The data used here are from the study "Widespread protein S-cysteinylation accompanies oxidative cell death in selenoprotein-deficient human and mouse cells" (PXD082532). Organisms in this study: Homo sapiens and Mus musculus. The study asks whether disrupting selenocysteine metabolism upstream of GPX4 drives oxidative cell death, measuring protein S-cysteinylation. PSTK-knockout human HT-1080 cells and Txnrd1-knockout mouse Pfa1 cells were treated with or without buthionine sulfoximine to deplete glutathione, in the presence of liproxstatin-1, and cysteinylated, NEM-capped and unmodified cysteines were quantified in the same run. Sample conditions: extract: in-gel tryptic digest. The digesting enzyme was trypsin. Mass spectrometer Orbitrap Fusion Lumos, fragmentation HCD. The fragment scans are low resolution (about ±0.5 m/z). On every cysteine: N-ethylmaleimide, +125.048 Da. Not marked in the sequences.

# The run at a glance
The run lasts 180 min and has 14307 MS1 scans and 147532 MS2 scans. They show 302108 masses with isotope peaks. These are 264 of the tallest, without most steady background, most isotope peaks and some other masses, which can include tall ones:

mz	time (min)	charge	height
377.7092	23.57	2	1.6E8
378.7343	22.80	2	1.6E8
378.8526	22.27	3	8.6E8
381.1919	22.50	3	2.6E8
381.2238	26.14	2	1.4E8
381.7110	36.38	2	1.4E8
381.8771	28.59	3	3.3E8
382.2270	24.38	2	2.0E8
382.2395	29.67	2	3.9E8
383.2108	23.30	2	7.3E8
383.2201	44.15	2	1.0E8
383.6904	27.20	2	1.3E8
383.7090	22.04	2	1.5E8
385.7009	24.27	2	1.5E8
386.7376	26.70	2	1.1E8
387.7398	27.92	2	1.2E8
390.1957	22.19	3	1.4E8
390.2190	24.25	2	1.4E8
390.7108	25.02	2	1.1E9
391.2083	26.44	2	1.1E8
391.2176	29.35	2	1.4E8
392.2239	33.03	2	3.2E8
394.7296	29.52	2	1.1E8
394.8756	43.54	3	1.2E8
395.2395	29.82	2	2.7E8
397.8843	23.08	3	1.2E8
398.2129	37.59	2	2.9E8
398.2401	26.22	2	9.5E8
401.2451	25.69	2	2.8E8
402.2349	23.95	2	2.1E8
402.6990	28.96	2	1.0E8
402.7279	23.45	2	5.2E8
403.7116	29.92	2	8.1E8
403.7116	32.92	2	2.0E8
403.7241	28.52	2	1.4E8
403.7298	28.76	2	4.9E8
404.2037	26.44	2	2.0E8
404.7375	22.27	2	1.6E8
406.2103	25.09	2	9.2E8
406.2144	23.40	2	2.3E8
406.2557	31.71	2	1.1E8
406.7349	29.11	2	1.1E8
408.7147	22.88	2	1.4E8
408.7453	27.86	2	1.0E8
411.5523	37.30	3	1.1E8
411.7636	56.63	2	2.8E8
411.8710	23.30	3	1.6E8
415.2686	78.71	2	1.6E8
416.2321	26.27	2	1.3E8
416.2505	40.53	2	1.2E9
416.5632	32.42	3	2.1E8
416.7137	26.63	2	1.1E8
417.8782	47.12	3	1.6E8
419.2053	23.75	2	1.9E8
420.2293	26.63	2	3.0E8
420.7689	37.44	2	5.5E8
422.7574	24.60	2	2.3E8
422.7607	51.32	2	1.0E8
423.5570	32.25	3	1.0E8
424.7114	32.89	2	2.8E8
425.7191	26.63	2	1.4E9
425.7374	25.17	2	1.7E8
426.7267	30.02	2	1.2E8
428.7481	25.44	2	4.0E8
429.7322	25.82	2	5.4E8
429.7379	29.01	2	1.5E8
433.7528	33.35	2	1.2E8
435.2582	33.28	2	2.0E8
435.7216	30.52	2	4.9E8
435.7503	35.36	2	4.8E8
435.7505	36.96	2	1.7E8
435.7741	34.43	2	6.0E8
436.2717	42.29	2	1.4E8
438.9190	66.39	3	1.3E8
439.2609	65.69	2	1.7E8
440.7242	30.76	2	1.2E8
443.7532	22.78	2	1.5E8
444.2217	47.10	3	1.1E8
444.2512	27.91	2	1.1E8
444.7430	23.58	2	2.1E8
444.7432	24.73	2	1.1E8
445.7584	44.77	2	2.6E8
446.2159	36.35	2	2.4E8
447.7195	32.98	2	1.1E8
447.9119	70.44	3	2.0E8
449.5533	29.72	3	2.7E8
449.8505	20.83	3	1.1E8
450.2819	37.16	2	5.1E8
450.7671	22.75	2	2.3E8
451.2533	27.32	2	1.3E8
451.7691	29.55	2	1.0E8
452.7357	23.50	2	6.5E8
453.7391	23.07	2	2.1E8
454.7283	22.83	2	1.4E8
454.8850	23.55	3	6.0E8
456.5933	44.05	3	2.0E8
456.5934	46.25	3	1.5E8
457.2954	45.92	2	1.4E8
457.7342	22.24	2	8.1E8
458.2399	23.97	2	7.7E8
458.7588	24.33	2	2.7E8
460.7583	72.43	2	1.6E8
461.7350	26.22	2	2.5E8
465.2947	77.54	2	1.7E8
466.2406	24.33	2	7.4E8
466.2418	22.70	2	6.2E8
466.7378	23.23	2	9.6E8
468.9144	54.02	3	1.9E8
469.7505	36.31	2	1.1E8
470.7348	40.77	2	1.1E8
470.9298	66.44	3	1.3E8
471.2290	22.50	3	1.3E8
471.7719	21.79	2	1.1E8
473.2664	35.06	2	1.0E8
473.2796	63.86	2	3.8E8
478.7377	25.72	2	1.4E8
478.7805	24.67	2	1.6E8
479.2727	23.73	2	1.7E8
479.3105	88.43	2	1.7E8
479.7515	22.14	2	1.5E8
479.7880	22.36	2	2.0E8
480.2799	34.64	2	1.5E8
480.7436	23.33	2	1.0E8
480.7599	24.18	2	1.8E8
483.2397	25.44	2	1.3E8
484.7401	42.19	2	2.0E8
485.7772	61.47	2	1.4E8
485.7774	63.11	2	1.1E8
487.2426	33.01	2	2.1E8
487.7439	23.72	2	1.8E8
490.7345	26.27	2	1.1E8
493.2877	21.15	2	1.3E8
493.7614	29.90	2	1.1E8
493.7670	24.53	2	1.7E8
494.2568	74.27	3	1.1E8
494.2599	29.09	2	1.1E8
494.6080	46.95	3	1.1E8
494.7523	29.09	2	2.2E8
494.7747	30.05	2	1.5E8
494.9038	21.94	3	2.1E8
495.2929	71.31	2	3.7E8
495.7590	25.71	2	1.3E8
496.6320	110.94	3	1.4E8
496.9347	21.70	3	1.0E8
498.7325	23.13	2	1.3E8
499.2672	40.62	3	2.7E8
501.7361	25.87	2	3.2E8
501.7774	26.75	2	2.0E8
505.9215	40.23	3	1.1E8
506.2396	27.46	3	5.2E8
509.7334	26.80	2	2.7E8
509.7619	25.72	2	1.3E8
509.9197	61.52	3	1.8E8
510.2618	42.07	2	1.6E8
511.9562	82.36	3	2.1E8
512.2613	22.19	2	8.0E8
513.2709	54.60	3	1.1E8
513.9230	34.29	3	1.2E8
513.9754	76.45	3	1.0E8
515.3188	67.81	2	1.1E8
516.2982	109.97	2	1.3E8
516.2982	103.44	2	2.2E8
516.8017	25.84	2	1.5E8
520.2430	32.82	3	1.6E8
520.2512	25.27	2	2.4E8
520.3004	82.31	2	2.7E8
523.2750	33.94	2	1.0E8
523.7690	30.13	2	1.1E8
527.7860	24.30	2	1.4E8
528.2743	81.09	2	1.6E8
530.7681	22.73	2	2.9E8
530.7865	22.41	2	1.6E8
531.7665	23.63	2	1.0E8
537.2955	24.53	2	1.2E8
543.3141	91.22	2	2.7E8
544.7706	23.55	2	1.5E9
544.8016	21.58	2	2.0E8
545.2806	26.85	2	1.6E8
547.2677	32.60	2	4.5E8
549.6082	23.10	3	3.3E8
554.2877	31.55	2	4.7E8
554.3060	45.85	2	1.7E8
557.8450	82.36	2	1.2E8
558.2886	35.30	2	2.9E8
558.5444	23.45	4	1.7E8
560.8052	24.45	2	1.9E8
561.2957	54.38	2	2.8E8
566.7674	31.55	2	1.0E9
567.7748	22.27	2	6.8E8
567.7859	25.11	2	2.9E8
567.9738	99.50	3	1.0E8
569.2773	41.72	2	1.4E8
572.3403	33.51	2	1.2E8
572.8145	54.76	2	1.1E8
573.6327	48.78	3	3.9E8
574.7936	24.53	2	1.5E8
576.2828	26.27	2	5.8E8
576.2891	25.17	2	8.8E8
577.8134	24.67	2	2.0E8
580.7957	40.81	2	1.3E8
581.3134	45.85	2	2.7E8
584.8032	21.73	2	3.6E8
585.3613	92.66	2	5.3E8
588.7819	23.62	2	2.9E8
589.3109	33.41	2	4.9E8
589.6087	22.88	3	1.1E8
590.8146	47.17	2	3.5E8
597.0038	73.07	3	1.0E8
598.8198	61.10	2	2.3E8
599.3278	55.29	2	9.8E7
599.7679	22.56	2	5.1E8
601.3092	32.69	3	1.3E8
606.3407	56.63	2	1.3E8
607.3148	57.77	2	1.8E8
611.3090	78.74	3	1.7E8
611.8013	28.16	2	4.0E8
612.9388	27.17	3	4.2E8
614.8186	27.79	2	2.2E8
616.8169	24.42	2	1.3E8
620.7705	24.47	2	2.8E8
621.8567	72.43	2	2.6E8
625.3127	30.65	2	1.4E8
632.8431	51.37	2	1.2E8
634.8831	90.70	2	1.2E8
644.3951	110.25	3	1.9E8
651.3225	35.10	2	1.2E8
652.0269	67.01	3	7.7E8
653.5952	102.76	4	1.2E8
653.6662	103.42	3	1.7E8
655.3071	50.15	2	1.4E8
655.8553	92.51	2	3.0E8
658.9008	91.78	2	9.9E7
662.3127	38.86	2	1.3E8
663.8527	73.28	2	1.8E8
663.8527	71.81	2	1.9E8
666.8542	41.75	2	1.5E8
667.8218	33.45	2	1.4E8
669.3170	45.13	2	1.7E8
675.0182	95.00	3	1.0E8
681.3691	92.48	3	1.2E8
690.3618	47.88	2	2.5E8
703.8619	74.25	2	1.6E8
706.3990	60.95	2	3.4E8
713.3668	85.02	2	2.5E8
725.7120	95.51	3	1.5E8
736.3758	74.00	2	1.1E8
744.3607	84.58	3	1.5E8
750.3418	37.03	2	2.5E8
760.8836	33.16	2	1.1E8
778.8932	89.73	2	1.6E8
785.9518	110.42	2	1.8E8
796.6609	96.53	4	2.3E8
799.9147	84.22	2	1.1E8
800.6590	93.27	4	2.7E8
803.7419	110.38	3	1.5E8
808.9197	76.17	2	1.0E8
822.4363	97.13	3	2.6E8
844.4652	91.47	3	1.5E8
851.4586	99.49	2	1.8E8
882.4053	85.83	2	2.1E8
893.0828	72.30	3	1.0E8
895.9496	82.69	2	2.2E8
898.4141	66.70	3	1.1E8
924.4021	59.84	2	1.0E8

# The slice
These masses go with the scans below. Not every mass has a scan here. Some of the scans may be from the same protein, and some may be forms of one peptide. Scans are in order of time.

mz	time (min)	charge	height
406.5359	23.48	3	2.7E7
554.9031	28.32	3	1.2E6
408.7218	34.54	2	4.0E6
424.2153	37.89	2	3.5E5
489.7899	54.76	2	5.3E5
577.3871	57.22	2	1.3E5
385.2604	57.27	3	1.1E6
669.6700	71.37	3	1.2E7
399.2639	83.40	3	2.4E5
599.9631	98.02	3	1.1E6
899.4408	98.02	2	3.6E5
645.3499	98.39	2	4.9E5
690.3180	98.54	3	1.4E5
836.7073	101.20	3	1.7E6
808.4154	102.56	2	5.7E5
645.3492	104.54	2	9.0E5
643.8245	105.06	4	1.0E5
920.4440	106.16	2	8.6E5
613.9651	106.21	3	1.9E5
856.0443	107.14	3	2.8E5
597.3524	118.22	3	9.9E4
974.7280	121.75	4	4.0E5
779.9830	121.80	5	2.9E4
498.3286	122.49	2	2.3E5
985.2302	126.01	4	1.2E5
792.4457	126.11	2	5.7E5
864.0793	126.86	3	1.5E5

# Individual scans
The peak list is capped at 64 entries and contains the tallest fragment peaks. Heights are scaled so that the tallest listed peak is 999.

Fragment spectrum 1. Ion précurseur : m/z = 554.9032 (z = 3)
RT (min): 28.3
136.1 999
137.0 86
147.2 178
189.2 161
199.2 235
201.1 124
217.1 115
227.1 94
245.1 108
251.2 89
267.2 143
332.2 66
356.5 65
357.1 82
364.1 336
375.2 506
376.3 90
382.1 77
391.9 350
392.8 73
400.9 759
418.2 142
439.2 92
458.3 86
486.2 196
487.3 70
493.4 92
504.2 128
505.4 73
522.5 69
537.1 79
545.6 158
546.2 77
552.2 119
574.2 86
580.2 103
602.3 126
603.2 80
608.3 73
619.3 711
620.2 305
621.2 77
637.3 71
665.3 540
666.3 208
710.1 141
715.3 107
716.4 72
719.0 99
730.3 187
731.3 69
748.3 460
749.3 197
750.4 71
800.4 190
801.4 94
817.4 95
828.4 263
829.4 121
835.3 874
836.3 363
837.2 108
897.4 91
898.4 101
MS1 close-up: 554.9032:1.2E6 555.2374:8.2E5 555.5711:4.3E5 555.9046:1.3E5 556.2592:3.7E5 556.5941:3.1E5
Likeliest peptide: IIHEDGYSEDECK, confident
Peaks accounted for:
* 136.1 = imm Y
* 835.3 = y6
* 619.3 = y4
* 665.3 = b6
* 375.2 = y2
* 748.3 = y5
* 836.3 = y6 isotope
* 364.1 = b3
* 620.2 = y4 isotope
* 828.4 = b7
* 199.2 = a2
* 666.3 = b6 isotope
* 749.3 = y5 isotope
* 730.3 = y5-H2O
* 147.2 = y1
* 418.2 = y6++
* 504.2 = y3
* 602.3 = y4-NH3
* 829.4 = b7 isotope
* 719.0 = y11++
* 817.4 = y6-H2O
* 227.1 = b2
* 493.4 = b4
* 376.3 = y2 isotope
* 458.3 = b8++
* 357.1 = y2-H2O
* 608.3 = b5

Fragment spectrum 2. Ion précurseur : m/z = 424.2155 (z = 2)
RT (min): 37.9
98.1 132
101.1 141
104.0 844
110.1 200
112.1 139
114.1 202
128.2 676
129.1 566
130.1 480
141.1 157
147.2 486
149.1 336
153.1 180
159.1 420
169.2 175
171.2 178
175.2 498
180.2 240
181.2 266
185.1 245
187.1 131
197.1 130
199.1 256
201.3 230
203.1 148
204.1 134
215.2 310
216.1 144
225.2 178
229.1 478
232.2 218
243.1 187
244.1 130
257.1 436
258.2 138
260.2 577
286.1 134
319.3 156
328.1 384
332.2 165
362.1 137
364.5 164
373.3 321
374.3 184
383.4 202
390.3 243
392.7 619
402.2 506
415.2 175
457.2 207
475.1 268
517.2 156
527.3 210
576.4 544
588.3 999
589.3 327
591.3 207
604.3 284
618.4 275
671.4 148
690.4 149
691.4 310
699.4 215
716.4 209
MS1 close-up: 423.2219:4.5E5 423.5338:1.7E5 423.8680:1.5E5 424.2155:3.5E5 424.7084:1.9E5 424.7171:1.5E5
Likeliest peptide: MQWAVGR, fairly confident
Peaks accounted for:
* 588.3 = y5
* 260.2 = b2
* 402.2 = y4
* 175.2 = y1
* 159.1 = imm W
* 589.3 = y5 isotope
* 232.2 = y2 or a2
* 716.4 = y6
* 243.1 = b2-NH3
* 415.2 = p-H2O++
* 517.2 = b4

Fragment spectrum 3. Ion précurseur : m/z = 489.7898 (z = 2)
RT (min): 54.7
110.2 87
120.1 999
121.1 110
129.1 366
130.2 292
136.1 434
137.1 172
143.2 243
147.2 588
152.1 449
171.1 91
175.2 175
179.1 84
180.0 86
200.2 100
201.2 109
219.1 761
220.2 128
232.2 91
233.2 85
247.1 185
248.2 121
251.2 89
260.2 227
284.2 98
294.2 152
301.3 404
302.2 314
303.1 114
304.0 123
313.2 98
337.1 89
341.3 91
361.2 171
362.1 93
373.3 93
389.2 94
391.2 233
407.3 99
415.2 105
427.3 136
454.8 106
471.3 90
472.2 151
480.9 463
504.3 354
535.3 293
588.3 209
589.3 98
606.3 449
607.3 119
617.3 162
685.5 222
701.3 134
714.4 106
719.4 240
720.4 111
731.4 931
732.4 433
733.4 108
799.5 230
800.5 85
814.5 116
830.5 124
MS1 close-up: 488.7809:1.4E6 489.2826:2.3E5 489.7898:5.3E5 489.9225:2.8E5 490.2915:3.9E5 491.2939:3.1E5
Likeliest peptide: [+42.0106]-HNIQALLK, leaning
Peaks accounted for:
* 147.2 = y1
* 480.9 = p-H2O++
* 152.1 = a1
* 606.3 = b5
* 129.1 = y1-H2O
* 535.3 = b4
* 719.4 = b6
* 799.5 = y7
* 260.2 = y2
* 685.5 = y6
* 588.3 = b5-H2O
* 294.2 = b2
* 427.3 = y4-NH3
* 701.3 = b6-H2O
* 607.3 = b5 isotope
* 814.5 = b7-H2O
* 720.4 = b6 isotope
* 407.3 = b3
* 389.2 = b3-H2O
* 373.3 = y3
* 110.2 = imm H
* 180.0 = b1
* 800.5 = y7 isotope

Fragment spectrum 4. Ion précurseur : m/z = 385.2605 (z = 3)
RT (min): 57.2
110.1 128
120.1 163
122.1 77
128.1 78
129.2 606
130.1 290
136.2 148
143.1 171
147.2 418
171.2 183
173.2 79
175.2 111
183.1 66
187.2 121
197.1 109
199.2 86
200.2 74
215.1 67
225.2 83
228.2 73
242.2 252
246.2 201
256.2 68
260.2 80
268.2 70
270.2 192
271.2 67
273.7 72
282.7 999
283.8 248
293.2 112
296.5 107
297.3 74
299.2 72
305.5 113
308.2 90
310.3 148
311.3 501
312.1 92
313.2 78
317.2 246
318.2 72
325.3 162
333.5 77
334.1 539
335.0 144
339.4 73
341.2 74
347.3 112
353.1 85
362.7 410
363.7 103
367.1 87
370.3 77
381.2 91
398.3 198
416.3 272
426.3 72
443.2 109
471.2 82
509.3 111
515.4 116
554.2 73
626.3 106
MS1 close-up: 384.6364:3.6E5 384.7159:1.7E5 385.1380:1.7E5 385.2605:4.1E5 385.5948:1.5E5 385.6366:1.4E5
Likeliest peptide: LKVGLQVVAVK, confident
Peaks accounted for:
* 129.2 = y1-H2O
* 311.3 = b6-H2O++
* 147.2 = y1
* 416.3 = y4
* 242.2 = b2
* 317.2 = y3
* 246.2 = y2
* 398.3 = b4 or y4-H2O
* 171.2 = b3++
* 515.4 = y5
* 381.2 = b4-NH3
* 225.2 = b2-NH3
* 341.2 = b3
* 228.2 = y2-H2O
* 299.2 = y3-H2O
* 256.2 = b5++

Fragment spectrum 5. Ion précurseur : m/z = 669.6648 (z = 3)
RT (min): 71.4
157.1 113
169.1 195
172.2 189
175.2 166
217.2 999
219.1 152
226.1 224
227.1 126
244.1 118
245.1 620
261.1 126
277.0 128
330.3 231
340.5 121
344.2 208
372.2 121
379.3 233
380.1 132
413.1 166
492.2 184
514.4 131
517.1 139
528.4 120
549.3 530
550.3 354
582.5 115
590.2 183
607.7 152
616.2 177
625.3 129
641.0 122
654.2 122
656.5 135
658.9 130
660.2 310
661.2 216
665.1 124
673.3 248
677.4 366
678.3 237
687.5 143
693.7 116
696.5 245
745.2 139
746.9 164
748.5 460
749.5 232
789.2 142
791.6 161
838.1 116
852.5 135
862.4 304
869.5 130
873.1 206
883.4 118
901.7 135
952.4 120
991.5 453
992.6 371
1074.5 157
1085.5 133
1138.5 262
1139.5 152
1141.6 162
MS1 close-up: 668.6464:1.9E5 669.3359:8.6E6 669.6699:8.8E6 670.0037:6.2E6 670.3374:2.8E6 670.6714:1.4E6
Likeliest peptide: MLVSGQGPVM[+15.9949]ENAQGLGFR, confident
Peaks accounted for:
* 217.2 = a2
* 245.1 = b2
* 549.3 = y5
* 748.5 = y7
* 991.5 = y9
* 677.4 = y6
* 862.4 = y8
* 1138.5 = y10
* 673.3 = b7
* 696.5 = y13++
* 379.3 = y3
* 749.5 = y7 isotope
* 344.2 = b3
* 492.2 = y4
* 616.2 = b6
* 175.2 = y1
* 1139.5 = y10 isotope
* 869.5 = b9
* 157.1 = y1-H2O

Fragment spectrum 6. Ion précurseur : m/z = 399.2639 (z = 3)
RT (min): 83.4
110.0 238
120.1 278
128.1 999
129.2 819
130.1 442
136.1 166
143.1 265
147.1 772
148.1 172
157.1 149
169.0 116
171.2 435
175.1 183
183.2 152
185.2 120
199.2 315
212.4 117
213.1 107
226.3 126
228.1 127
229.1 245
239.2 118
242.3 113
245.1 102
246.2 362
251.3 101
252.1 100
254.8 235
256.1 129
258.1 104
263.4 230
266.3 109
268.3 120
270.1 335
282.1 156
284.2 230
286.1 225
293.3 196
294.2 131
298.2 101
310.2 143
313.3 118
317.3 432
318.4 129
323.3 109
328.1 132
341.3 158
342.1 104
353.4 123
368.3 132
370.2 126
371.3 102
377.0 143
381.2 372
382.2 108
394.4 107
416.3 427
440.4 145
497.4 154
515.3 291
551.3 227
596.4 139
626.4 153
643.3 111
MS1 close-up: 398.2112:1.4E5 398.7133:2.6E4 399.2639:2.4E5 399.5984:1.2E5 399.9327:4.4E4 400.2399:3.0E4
Against scan 4, this peptide measures about 42.01 Da heavier. Shared peaks include that scan's y1, y2, y3, y4 and y5. Moved by the same mass: that scan's b2 to 284.2.
Likeliest peptide: [+42.0106]-LKVGLQVVAVK, fairly confident
Peaks accounted for:
* 128.1 = a1
* 147.1 = y1
* 317.3 = y3
* 416.3 = y4
* 246.2 = y2
* 515.3 = y5
* 229.1 = y2-NH3
* 284.2 = b2
* 341.3 = b6++
* 440.4 = b4 or b8++
* 643.3 = y6

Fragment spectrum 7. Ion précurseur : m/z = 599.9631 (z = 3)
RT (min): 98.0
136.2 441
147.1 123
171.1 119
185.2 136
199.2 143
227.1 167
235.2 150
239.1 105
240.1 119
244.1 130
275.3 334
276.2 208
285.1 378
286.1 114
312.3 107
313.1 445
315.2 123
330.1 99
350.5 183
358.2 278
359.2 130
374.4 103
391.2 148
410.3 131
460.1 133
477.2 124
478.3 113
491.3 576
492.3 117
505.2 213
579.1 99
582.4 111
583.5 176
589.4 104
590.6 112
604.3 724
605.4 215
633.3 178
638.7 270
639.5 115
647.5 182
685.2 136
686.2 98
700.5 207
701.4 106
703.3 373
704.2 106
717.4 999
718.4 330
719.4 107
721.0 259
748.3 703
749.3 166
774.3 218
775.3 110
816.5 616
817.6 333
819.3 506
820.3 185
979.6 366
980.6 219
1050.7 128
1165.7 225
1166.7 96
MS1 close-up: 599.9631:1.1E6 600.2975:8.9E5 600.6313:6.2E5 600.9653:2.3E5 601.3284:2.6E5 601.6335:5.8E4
Likeliest peptide: CEFQDAYVLLSEKK, confident
Peaks accounted for:
* 717.4 = y6
* 604.3 = y5
* 748.3 = b5
* 816.5 = y7
* 491.3 = y4
* 819.3 = b6
* 136.2 = imm Y
* 979.6 = y8
* 275.3 = y2
* 817.6 = y7 isotope
* 718.4 = y6 isotope
* 358.2 = b2
* 721.0 = y12++
* 1165.7 = y10
* 980.6 = y8 isotope
* 605.4 = y5 isotope
* 505.2 = b3
* 700.5 = y6-NH3
* 820.3 = b6 isotope
* 647.5 = y11++
* 633.3 = b4
* 583.5 = y10++
* 749.3 = b5 isotope
* 1050.7 = y9
* 477.2 = a3
* 147.1 = y1
* 492.3 = y4 isotope
* 701.4 = y6-NH3 isotope
* 330.1 = a2
* 1166.7 = y10 isotope

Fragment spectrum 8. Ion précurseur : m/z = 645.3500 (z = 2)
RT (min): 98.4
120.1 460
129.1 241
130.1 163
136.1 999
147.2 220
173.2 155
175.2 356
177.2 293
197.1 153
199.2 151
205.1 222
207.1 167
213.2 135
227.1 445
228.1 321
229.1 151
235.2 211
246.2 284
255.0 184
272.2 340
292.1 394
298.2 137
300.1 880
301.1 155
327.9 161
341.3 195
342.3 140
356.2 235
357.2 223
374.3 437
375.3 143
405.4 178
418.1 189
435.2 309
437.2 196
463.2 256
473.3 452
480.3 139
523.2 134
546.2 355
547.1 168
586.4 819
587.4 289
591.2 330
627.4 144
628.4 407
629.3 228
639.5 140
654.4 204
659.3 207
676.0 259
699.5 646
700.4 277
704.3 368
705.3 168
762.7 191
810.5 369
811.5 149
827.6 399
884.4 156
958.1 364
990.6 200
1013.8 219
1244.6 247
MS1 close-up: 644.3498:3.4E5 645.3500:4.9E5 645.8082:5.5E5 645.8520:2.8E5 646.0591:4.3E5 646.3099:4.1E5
Likeliest peptide: CAYQILVQVK, confident
Peaks accounted for:
* 136.1 = imm Y
* 300.1 = b2
* 586.4 = y5
* 699.5 = y6
* 473.3 = y4
* 374.3 = y3
* 827.6 = y7
* 704.3 = b5
* 272.2 = a2
* 591.2 = b4
* 435.2 = a3
* 587.4 = y5 isotope
* 246.2 = y2
* 700.4 = y6 isotope
* 463.2 = b3
* 129.1 = y1-H2O
* 356.2 = y3-H2O
* 147.2 = y1
* 990.6 = y8
* 705.3 = b5 isotope
* 375.3 = y3 isotope

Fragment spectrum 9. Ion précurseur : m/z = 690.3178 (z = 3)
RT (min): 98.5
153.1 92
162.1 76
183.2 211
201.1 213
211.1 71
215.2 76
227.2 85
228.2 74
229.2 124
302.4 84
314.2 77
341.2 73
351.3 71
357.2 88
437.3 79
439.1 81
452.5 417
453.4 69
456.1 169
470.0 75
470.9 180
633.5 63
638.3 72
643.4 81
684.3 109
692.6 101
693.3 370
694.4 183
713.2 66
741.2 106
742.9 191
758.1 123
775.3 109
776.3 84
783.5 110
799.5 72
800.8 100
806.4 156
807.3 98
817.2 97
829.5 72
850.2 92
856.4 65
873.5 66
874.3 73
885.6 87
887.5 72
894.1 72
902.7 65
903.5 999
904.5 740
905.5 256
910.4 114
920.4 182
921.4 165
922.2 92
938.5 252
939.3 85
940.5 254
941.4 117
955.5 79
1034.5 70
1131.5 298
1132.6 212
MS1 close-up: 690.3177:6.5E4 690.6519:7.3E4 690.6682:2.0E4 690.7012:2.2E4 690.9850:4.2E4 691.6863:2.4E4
Likeliest peptide: NNQVM[+15.9949]DGYPMPIGQFWR, confident
Peaks accounted for:
* 903.5 = y7
* 904.5 = y7 isotope
* 452.5 = y7++
* 693.3 = y5
* 1131.5 = y9
* 201.1 = a2
* 1132.6 = y9 isotope
* 694.4 = y5 isotope
* 456.1 = b4
* 806.4 = y6
* 229.2 = b2
* 775.3 = b7
* 684.3 = p-H2O+++
* 357.2 = b3
* 439.1 = b4-NH3
* 211.1 = b2-H2O
* 1034.5 = y8

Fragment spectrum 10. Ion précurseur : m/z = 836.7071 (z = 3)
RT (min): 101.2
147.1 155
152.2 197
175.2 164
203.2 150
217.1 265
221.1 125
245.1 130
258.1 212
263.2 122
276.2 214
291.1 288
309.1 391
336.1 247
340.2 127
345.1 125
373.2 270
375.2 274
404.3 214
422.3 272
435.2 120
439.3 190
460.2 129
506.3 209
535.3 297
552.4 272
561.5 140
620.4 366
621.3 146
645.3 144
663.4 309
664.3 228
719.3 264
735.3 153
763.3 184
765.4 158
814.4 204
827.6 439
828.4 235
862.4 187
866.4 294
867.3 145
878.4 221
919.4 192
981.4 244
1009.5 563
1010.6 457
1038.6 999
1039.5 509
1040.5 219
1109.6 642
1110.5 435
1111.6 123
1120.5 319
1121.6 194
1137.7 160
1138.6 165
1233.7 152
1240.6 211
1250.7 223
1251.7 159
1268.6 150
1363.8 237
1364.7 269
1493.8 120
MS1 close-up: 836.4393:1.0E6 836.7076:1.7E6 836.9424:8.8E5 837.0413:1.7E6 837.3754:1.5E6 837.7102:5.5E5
Likeliest peptide: IMQSSSEVGYDAMAGDFVNMVEK, confident
Peaks accounted for:
* 1038.6 = y9
* 1109.6 = y10
* 1039.5 = y9 isotope
* 1110.5 = y10 isotope
* 620.4 = y5
* 866.4 = y7
* 375.2 = y3
* 373.2 = b3
* 217.1 = a2
* 719.3 = y6
* 981.4 = y8
* 276.2 = y2
* 258.1 = y2-H2O
* 1240.6 = y11
* 506.3 = y4
* 919.4 = b9
* 862.4 = b8
* 763.3 = b7
* 147.1 = y1
* 735.3 = a7
* 1268.6 = b12
* 621.3 = y5 isotope
* 867.3 = y7 isotope
* 245.1 = b2
* 460.2 = b4
* 345.1 = a3

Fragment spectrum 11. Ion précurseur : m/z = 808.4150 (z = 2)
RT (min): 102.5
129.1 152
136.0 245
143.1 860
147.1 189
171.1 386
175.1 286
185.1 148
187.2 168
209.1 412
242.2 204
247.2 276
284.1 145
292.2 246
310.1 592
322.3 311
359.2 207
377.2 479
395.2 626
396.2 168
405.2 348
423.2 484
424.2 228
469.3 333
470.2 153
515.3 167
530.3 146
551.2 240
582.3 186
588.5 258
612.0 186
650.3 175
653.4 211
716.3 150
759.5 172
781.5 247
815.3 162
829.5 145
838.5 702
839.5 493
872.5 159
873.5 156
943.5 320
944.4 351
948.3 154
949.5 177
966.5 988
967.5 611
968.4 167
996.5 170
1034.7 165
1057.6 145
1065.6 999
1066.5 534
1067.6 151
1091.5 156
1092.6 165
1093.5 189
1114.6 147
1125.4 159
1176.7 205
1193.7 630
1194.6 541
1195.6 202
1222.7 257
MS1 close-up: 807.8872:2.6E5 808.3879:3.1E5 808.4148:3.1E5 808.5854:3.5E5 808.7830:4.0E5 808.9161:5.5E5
Likeliest peptide: EGTIQVQGQALFFR with a sodium ion in place of a proton (+21.982 Da); the site is not settled, fairly confident
Peaks accounted for:
* 1065.6 = y9
* 966.5 = y8
* 838.5 = y7
* 1193.7 = y10
* 395.2 = a4
* 967.5 = y8 isotope
* 310.1 = b3
* 1194.6 = y10 isotope
* 1066.5 = y9 isotope
* 423.2 = b4
* 209.1 = b2
* 405.2 = b4-H2O
* 469.3 = y3
* 322.3 = y2
* 175.1 = y1
* 781.5 = y6
* 292.2 = b3-H2O
* 551.2 = b5
* 653.4 = y5
* 582.3 = y4
* 949.5 = y8-NH3
* 650.3 = b6

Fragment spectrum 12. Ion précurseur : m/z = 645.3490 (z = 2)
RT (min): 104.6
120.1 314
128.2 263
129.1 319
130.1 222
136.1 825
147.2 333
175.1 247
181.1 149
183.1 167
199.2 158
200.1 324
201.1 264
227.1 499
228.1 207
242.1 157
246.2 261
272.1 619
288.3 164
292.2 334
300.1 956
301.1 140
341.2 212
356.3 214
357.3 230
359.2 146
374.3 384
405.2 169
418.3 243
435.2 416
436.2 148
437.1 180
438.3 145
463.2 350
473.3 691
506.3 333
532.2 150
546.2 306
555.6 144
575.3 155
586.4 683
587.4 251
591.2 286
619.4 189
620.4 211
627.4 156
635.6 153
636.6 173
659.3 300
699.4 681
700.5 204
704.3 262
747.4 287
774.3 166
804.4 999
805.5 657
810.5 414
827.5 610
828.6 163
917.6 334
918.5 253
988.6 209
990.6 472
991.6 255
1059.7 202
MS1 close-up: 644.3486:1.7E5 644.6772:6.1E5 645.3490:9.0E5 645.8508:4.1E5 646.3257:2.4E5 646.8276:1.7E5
Same precursor as scan 8, but 6 min later. Shared peaks include that scan's y1, y2, y3, y4, y5, y6, y7 and y8.
Likeliest peptide: CAYQILVQVK, confident
Peaks accounted for:
* 300.1 = b2
* 136.1 = imm Y
* 473.3 = y4
* 586.4 = y5
* 699.4 = y6
* 272.1 = a2
* 827.5 = y7
* 990.6 = y8
* 435.2 = a3
* 374.3 = y3
* 463.2 = b3
* 147.2 = y1
* 129.1 = y1-H2O
* 591.2 = b4
* 704.3 = b5
* 246.2 = y2
* 991.6 = y8 isotope
* 587.4 = y5 isotope
* 357.3 = y3-NH3
* 356.3 = y3-H2O
* 700.5 = y6 isotope
* 636.6 = p-H2O++
* 828.6 = y7 isotope

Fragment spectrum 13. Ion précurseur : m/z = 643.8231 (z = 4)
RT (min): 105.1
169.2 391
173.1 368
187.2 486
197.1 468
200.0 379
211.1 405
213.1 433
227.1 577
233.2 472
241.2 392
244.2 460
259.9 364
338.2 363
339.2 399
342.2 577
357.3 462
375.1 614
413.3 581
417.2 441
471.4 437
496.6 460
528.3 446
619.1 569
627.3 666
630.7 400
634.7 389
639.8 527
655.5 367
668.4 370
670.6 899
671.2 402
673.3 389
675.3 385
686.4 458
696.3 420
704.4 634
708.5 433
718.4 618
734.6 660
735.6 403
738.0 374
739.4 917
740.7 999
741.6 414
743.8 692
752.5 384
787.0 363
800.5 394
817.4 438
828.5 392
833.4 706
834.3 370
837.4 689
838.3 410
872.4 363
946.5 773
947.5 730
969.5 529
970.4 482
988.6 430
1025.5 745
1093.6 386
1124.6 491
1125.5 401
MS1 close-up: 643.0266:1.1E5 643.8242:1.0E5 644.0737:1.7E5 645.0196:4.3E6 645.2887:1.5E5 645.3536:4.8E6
Likeliest peptide: KVNAEGSVDSVFSQVCTHLDALK, fairly confident
Peaks accounted for:
* 670.6 = y11++
* 1025.5 = y8
* 743.8 = y12++
* 837.4 = y14++
* 413.3 = b4
* 342.2 = b3
* 1124.6 = y9
* 686.4 = b7
* 696.3 = y6
* 1125.5 = y9 isotope
* 200.0 = a2

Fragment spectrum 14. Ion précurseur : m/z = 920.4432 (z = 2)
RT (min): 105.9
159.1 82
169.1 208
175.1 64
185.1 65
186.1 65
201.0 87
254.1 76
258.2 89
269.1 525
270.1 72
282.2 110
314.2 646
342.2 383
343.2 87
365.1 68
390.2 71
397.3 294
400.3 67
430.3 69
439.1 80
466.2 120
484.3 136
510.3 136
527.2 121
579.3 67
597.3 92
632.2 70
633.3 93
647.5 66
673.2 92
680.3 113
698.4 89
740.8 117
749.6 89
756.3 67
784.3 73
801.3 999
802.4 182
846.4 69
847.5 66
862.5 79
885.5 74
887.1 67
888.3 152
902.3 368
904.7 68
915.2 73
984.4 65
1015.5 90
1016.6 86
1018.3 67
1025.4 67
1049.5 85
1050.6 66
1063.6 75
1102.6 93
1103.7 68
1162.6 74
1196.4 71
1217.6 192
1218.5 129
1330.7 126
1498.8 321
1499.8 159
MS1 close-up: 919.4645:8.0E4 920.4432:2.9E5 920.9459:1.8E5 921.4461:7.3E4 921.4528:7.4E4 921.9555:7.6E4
Likeliest peptide: CIPALDSLTPANEDQK, confident
Peaks accounted for:
* 801.3 = y7
* 314.2 = a2
* 342.2 = b2
* 902.3 = y8
* 1498.8 = y14
* 1217.6 = y11
* 802.4 = y7 isotope
* 1499.8 = y14 isotope
* 510.3 = b4
* 1218.5 = y11 isotope
* 1330.7 = y12
* 1102.6 = y10
* 633.3 = y5
* 1015.5 = y9
* 258.2 = y2-NH3
* 201.0 = a1
* 439.1 = b3
* 885.5 = y8-NH3
* 784.3 = y7-NH3
* 390.2 = y3
* 1103.7 = y10 isotope

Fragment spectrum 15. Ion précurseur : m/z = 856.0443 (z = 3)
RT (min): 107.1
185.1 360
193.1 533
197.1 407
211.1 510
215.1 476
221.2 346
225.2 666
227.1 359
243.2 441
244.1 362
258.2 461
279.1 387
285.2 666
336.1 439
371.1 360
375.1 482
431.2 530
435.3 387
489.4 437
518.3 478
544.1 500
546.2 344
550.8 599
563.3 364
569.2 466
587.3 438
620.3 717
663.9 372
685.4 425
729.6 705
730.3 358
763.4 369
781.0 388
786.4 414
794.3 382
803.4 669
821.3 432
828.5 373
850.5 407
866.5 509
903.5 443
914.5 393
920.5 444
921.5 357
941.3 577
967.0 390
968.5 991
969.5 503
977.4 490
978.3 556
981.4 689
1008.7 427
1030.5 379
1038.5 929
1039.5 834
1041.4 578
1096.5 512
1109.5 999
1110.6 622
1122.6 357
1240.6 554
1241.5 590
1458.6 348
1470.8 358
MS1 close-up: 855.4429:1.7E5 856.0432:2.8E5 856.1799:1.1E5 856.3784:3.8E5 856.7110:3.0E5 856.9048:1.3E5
Compared with scan 10, the neutral mass is about 58.01 Da heavier. Recurring here: scan 10's y3, y5, y7, y8, y9, y10 and y11. Shifted by that mass: that scan's b3 to 431.2, b7 to 821.3, b8 to 920.5, b9 to 977.4.
Likeliest peptide: [+42.0106]-IM[+15.9949]QSSSEVGYDAMAGDFVNMVEK, leaning
Peaks accounted for:
* 1109.5 = y10
* 1038.5 = y9
* 620.3 = y5
* 729.6 = b13++
* 981.4 = y8
* 1110.6 = y10 isotope
* 1240.6 = y11
* 431.2 = b3
* 1096.5 = b20++
* 866.5 = y7
* 977.4 = b9
* 375.1 = y3
* 920.5 = b8
* 587.3 = b5-H2O
* 821.3 = b7
* 663.9 = b12++

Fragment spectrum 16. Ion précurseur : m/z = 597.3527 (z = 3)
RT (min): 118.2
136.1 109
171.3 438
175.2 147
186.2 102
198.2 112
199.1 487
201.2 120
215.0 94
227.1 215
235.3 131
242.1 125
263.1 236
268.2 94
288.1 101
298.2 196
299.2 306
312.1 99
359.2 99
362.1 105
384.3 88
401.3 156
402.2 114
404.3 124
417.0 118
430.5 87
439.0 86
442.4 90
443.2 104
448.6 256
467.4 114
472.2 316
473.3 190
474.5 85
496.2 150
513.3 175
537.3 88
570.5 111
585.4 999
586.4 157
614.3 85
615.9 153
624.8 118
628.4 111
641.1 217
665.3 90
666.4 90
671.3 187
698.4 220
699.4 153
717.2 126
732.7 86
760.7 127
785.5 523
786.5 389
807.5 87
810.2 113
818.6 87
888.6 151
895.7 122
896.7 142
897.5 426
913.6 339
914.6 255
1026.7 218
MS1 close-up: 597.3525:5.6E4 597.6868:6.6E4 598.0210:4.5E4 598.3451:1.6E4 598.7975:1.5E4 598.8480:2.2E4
Likeliest peptide: VVVYSN[+0.9840]TIQSIIAIIR, fairly confident
Peaks accounted for:
* 585.4 = y5
* 785.5 = y7
* 199.1 = b2
* 913.6 = y8
* 472.2 = y4
* 914.6 = y8 isotope
* 698.4 = y6
* 1026.7 = y9
* 298.2 = b3
* 586.4 = y5 isotope
* 401.3 = y3
* 175.2 = y1
* 201.2 = y3++
* 136.1 = imm Y
* 443.2 = b4-H2O
* 288.1 = y2

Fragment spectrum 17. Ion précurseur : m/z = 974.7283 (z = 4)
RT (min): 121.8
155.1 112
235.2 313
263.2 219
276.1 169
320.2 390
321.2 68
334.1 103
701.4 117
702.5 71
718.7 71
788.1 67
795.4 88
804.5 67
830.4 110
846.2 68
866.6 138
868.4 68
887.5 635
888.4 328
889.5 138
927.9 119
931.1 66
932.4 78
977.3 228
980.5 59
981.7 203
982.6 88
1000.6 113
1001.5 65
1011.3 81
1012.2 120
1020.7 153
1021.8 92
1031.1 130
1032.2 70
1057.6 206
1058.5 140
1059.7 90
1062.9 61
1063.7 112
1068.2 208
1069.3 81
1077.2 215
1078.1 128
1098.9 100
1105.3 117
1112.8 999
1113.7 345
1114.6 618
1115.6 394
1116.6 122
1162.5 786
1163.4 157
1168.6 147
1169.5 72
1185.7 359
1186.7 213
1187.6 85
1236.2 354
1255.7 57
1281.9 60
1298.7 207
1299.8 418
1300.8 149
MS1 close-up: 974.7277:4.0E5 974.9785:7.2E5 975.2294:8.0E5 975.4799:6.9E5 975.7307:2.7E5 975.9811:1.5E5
Likeliest peptide: VYAEADSQESADHLAHEVSLAVFQLAGGIGERPQPGF, confident
Peaks accounted for:
* 1112.8 = b21++
* 1162.5 = b22++
* 887.5 = y8
* 1114.6 = y11
* 1299.8 = b24++
* 1115.6 = y11 isotope
* 320.2 = y3
* 1185.7 = y12
* 888.4 = y8 isotope
* 235.2 = a2
* 977.3 = b18++
* 263.2 = b2
* 1077.2 = b20++
* 1186.7 = y12 isotope
* 1068.2 = b20-H2O++
* 1298.7 = y13
* 1057.6 = y10
* 1020.7 = b19++
* 1168.6 = y12-NH3
* 1058.5 = y10 isotope
* 701.4 = y6
* 1000.6 = y9
* 830.4 = y7
* 334.1 = b3
* 1169.5 = y12-NH3 isotope
* 1001.5 = y9 isotope

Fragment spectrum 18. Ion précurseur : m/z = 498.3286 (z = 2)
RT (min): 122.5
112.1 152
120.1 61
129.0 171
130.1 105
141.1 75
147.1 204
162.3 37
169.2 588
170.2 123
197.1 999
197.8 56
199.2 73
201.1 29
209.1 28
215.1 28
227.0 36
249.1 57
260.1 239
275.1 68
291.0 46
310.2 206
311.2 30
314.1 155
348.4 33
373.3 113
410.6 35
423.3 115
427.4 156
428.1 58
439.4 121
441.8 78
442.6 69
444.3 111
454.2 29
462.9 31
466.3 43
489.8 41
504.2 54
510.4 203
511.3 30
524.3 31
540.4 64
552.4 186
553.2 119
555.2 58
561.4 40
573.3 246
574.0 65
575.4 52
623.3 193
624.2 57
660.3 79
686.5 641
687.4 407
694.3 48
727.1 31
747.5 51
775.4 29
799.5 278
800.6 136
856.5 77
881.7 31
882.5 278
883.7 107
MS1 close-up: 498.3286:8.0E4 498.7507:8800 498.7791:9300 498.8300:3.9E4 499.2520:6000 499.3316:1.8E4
Likeliest peptide: [+26.0157]-LGLLEALLK, fairly confident
Peaks accounted for:
* 197.1 = b2
* 686.5 = y6
* 169.2 = a2
* 799.5 = y7
* 573.3 = y5
* 260.1 = y2
* 310.2 = b3
* 147.1 = y1
* 623.3 = b6
* 552.4 = b5
* 129.0 = y1-H2O
* 112.1 = a1
* 800.6 = y7 isotope
* 423.3 = b4
* 373.3 = y3
* 444.3 = y4
* 856.5 = y8
* 624.2 = b6 isotope
* 524.3 = a5

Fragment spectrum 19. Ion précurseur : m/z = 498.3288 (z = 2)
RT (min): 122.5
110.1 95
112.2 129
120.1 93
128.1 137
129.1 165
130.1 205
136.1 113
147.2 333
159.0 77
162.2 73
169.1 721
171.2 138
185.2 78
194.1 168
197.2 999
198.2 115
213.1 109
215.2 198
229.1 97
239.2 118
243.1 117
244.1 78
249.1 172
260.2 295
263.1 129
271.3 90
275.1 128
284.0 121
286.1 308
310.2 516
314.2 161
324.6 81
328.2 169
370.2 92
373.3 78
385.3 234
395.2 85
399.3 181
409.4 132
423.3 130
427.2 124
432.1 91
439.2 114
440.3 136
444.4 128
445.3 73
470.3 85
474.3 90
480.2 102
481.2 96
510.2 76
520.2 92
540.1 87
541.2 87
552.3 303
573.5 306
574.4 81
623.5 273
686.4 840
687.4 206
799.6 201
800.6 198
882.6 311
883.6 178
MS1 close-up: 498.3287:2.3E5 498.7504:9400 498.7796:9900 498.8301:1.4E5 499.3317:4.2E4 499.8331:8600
Same precursor as scan 18 and at about the same time. Recurring here: scan 18's b6, y1, y2, y3, y4, y5, y6 and y7.
Likeliest peptide: [+26.0157]-LGLLEALLK, fairly confident
Peaks accounted for:
* 197.2 = b2
* 686.4 = y6
* 169.1 = a2
* 310.2 = b3
* 147.2 = y1
* 573.5 = y5
* 552.3 = b5
* 260.2 = y2
* 623.5 = b6
* 687.4 = y6 isotope
* 799.6 = y7
* 129.1 = y1-H2O
* 423.3 = b4
* 112.2 = a1
* 444.4 = y4
* 574.4 = y5 isotope
* 373.3 = y3

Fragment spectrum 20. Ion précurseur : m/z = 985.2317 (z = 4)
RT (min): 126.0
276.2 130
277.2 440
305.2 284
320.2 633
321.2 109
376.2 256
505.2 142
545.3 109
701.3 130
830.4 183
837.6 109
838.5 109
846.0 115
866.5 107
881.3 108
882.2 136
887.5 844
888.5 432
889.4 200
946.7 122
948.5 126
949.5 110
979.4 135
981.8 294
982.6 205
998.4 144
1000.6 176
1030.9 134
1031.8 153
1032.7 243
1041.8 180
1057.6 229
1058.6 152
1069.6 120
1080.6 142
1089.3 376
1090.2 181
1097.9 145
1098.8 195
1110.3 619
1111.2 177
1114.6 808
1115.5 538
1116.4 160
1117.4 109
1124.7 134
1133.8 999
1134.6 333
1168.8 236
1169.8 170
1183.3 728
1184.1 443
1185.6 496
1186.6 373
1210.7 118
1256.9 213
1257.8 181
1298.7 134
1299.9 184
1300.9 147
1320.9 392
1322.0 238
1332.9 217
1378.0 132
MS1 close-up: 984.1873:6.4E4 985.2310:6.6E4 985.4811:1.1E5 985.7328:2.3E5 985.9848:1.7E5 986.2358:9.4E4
Relative to scan 17, the neutral mass is about 42.01 Da heavier. Recurring here: scan 17's y6, y7, y8, y9, y10, y11, y12 and y13. Moved by the same mass, divided by the ion's charge: that scan's b2 to 305.2, b3 to 376.2, b18++ to 998.4, b19++ to 1041.8, b20++ to 1097.9.
Likeliest peptide: [+42.0106]-VYAEADSQESADHLAHEVSLAVFQLAGGIGERPQPGF, tentative
Peaks accounted for:
* 1133.8 = b21++
* 887.5 = y8
* 1114.6 = y11
* 1183.3 = b22++
* 320.2 = y3
* 1115.5 = y11 isotope
* 1185.6 = y12
* 277.2 = a2
* 888.5 = y8 isotope
* 1320.9 = b24++
* 1186.6 = y12 isotope
* 305.2 = b2
* 376.2 = b3
* 1032.7 = b19-H2O++
* 1057.6 = y10
* 1256.9 = b23++
* 830.4 = y7
* 1041.8 = b19++
* 1000.6 = y9
* 1058.6 = y10 isotope
* 1097.9 = b20++
* 998.4 = b18++
* 505.2 = b4
* 1298.7 = y13
* 1124.7 = b21-H2O++
* 701.3 = y6
* 948.5 = b17++
* 545.3 = y5

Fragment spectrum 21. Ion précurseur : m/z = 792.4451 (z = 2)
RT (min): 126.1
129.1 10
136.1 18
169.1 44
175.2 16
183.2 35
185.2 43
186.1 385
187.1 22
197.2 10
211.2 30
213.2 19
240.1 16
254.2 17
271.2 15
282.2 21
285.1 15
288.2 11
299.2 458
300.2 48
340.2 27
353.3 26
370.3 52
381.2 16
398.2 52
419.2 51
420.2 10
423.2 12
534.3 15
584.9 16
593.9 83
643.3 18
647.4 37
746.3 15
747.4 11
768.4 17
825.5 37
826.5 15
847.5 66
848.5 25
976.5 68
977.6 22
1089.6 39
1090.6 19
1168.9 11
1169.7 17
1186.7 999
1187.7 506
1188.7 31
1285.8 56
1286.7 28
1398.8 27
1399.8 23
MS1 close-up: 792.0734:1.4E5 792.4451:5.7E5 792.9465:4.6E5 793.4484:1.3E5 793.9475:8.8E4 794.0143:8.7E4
Likeliest peptide: GQLVPLETVLDMLR, confident
Peaks accounted for:
* 1186.7 = y10
* 1187.7 = y10 isotope
* 299.2 = b3
* 186.1 = b2
* 593.9 = y10++
* 976.5 = y8
* 847.5 = y7
* 1285.8 = y11
* 398.2 = b4
* 370.3 = a4
* 419.2 = y3
* 169.1 = b2-NH3
* 1089.6 = y9
* 647.4 = y5
* 1286.7 = y11 isotope
* 1398.8 = y12
* 848.5 = y7 isotope
* 1399.8 = y12 isotope
* 977.6 = y8 isotope
* 282.2 = b3-NH3
* 1090.6 = y9 isotope
* 381.2 = b4-NH3
* 534.3 = y4
* 288.2 = y2
* 420.2 = y3 isotope

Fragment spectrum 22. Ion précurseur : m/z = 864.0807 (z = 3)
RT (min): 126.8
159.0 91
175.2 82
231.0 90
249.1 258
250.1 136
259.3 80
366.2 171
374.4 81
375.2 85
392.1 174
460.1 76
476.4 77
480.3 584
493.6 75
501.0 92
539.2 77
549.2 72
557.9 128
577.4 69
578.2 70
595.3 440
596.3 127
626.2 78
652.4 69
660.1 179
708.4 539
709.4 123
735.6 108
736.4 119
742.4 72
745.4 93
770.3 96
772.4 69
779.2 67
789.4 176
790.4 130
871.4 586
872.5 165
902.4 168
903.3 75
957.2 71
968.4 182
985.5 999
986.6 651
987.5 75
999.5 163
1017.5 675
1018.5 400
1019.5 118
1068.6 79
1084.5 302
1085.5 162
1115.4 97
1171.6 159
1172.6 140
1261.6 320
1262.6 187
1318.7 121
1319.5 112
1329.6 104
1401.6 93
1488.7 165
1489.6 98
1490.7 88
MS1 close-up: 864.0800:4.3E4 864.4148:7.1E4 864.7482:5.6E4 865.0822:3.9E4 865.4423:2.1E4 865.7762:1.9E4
Likeliest peptide: [+42.0106]-SFDFIHLDPFGTSVNYLDSAFR, tentative
Peaks accounted for:
* 985.5 = y8
* 1017.5 = b8
* 986.6 = y8 isotope
* 871.4 = y7
* 480.3 = y4
* 708.4 = y6
* 595.3 = y5
* 1018.5 = b8 isotope
* 1261.6 = b10
* 1084.5 = y9
* 249.1 = a2
* 1262.6 = b10 isotope
* 968.4 = y8-NH3
* 660.1 = b11++
* 789.4 = b6
* 392.1 = b3
* 902.4 = b7
* 872.5 = y7 isotope
* 1488.7 = b13-H2O
* 999.5 = b8-H2O
* 1085.5 = y9 isotope
* 1171.6 = y10
* 1172.6 = y10 isotope
* 557.9 = b9++
* 596.3 = y5 isotope
* 709.4 = y6 isotope
* 1318.7 = b11
* 1319.5 = b11 isotope
* 1329.6 = y12
* 1489.6 = b13-H2O isotope
* 375.2 = y3-H2O
* 175.2 = y1
* 539.2 = b4
* 493.6 = y8++
* 903.3 = b7 isotope
* 578.2 = y5-NH3
* 652.4 = b5

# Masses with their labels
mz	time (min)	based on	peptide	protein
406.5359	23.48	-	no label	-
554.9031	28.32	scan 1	IIHEDGYSEDECK	GNAI3
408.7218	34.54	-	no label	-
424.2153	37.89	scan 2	MQWAVGR	-
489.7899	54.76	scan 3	[+42.0106]-HNIQALLK (uncertain)	PRKAR1A, if the peptide is right
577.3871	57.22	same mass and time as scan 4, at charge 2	LKVGLQVVAVK	HSPD1
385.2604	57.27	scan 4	LKVGLQVVAVK	HSPD1
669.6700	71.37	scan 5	MLVSGQGPVM[+15.9949]ENAQGLGFR	HDHD5
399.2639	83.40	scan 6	[+42.0106]-LKVGLQVVAVK	HSPD1
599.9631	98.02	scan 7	CEFQDAYVLLSEKK	HSPD1
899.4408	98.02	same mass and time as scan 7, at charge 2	CEFQDAYVLLSEKK	HSPD1
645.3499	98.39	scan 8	CAYQILVQVK	PPP5C
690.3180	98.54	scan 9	NNQVM[+15.9949]DGYPMPIGQFWR	MMP14
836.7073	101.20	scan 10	IMQSSSEVGYDAMAGDFVNMVEK	HSPD1
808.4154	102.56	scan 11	EGTIQVQGQALFFR + a sodium ion in place of a proton (+21.982 Da) (site open)	ABHD14B
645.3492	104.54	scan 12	CAYQILVQVK	PPP5C
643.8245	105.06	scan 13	KVNAEGSVDSVFSQVCTHLDALK	AK1
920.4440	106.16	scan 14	CIPALDSLTPANEDQK	HSPD1
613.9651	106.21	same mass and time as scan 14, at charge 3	CIPALDSLTPANEDQK	HSPD1
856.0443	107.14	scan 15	[+42.0106]-IM[+15.9949]QSSSEVGYDAMAGDFVNMVEK (uncertain)	HSPD1, if the peptide is right
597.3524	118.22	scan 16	VVVYSN[+0.9840]TIQSIIAIIR	GNAI3
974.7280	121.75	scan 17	VYAEADSQESADHLAHEVSLAVFQLAGGIGERPQPGF	PGM3
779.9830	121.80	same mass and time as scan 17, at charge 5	VYAEADSQESADHLAHEVSLAVFQLAGGIGERPQPGF	PGM3
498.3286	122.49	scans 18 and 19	[+26.0157]-LGLLEALLK	THOC2
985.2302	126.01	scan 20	[+42.0106]-VYAEADSQESADHLAHEVSLAVFQLAGGIGERPQPGF (uncertain)	PGM3, if the peptide is right
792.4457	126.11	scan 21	GQLVPLETVLDMLR	AK1
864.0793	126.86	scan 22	[+42.0106]-SFDFIHLDPFGTSVNYLDSAFR (uncertain)	TRMT1L, if the peptide is right

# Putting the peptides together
- Scans 1 and 16: 2 peptides of Guanine nucleotide-binding protein G(i) subunit alpha-3 (GNAI3, P08754, Homo sapiens). These scans cover residues 55-67 and 71-86 of its 354 residues.
- Scans 4, 6, 7, 10 and 14: 4 peptides of 60 kDa heat shock protein, mitochondrial (HSPD1, P10809, Homo sapiens). These scans cover residues 237-250, 291-301, 447-462 and 494-516 of its 573 residues. Scan 15 may belong here too.
- Scans 13 and 21: 2 peptides of Adenylate kinase isoenzyme 1 (AK1, P00568, Homo sapiens). These scans cover residues 64-77 and 172-194 of its 194 residues.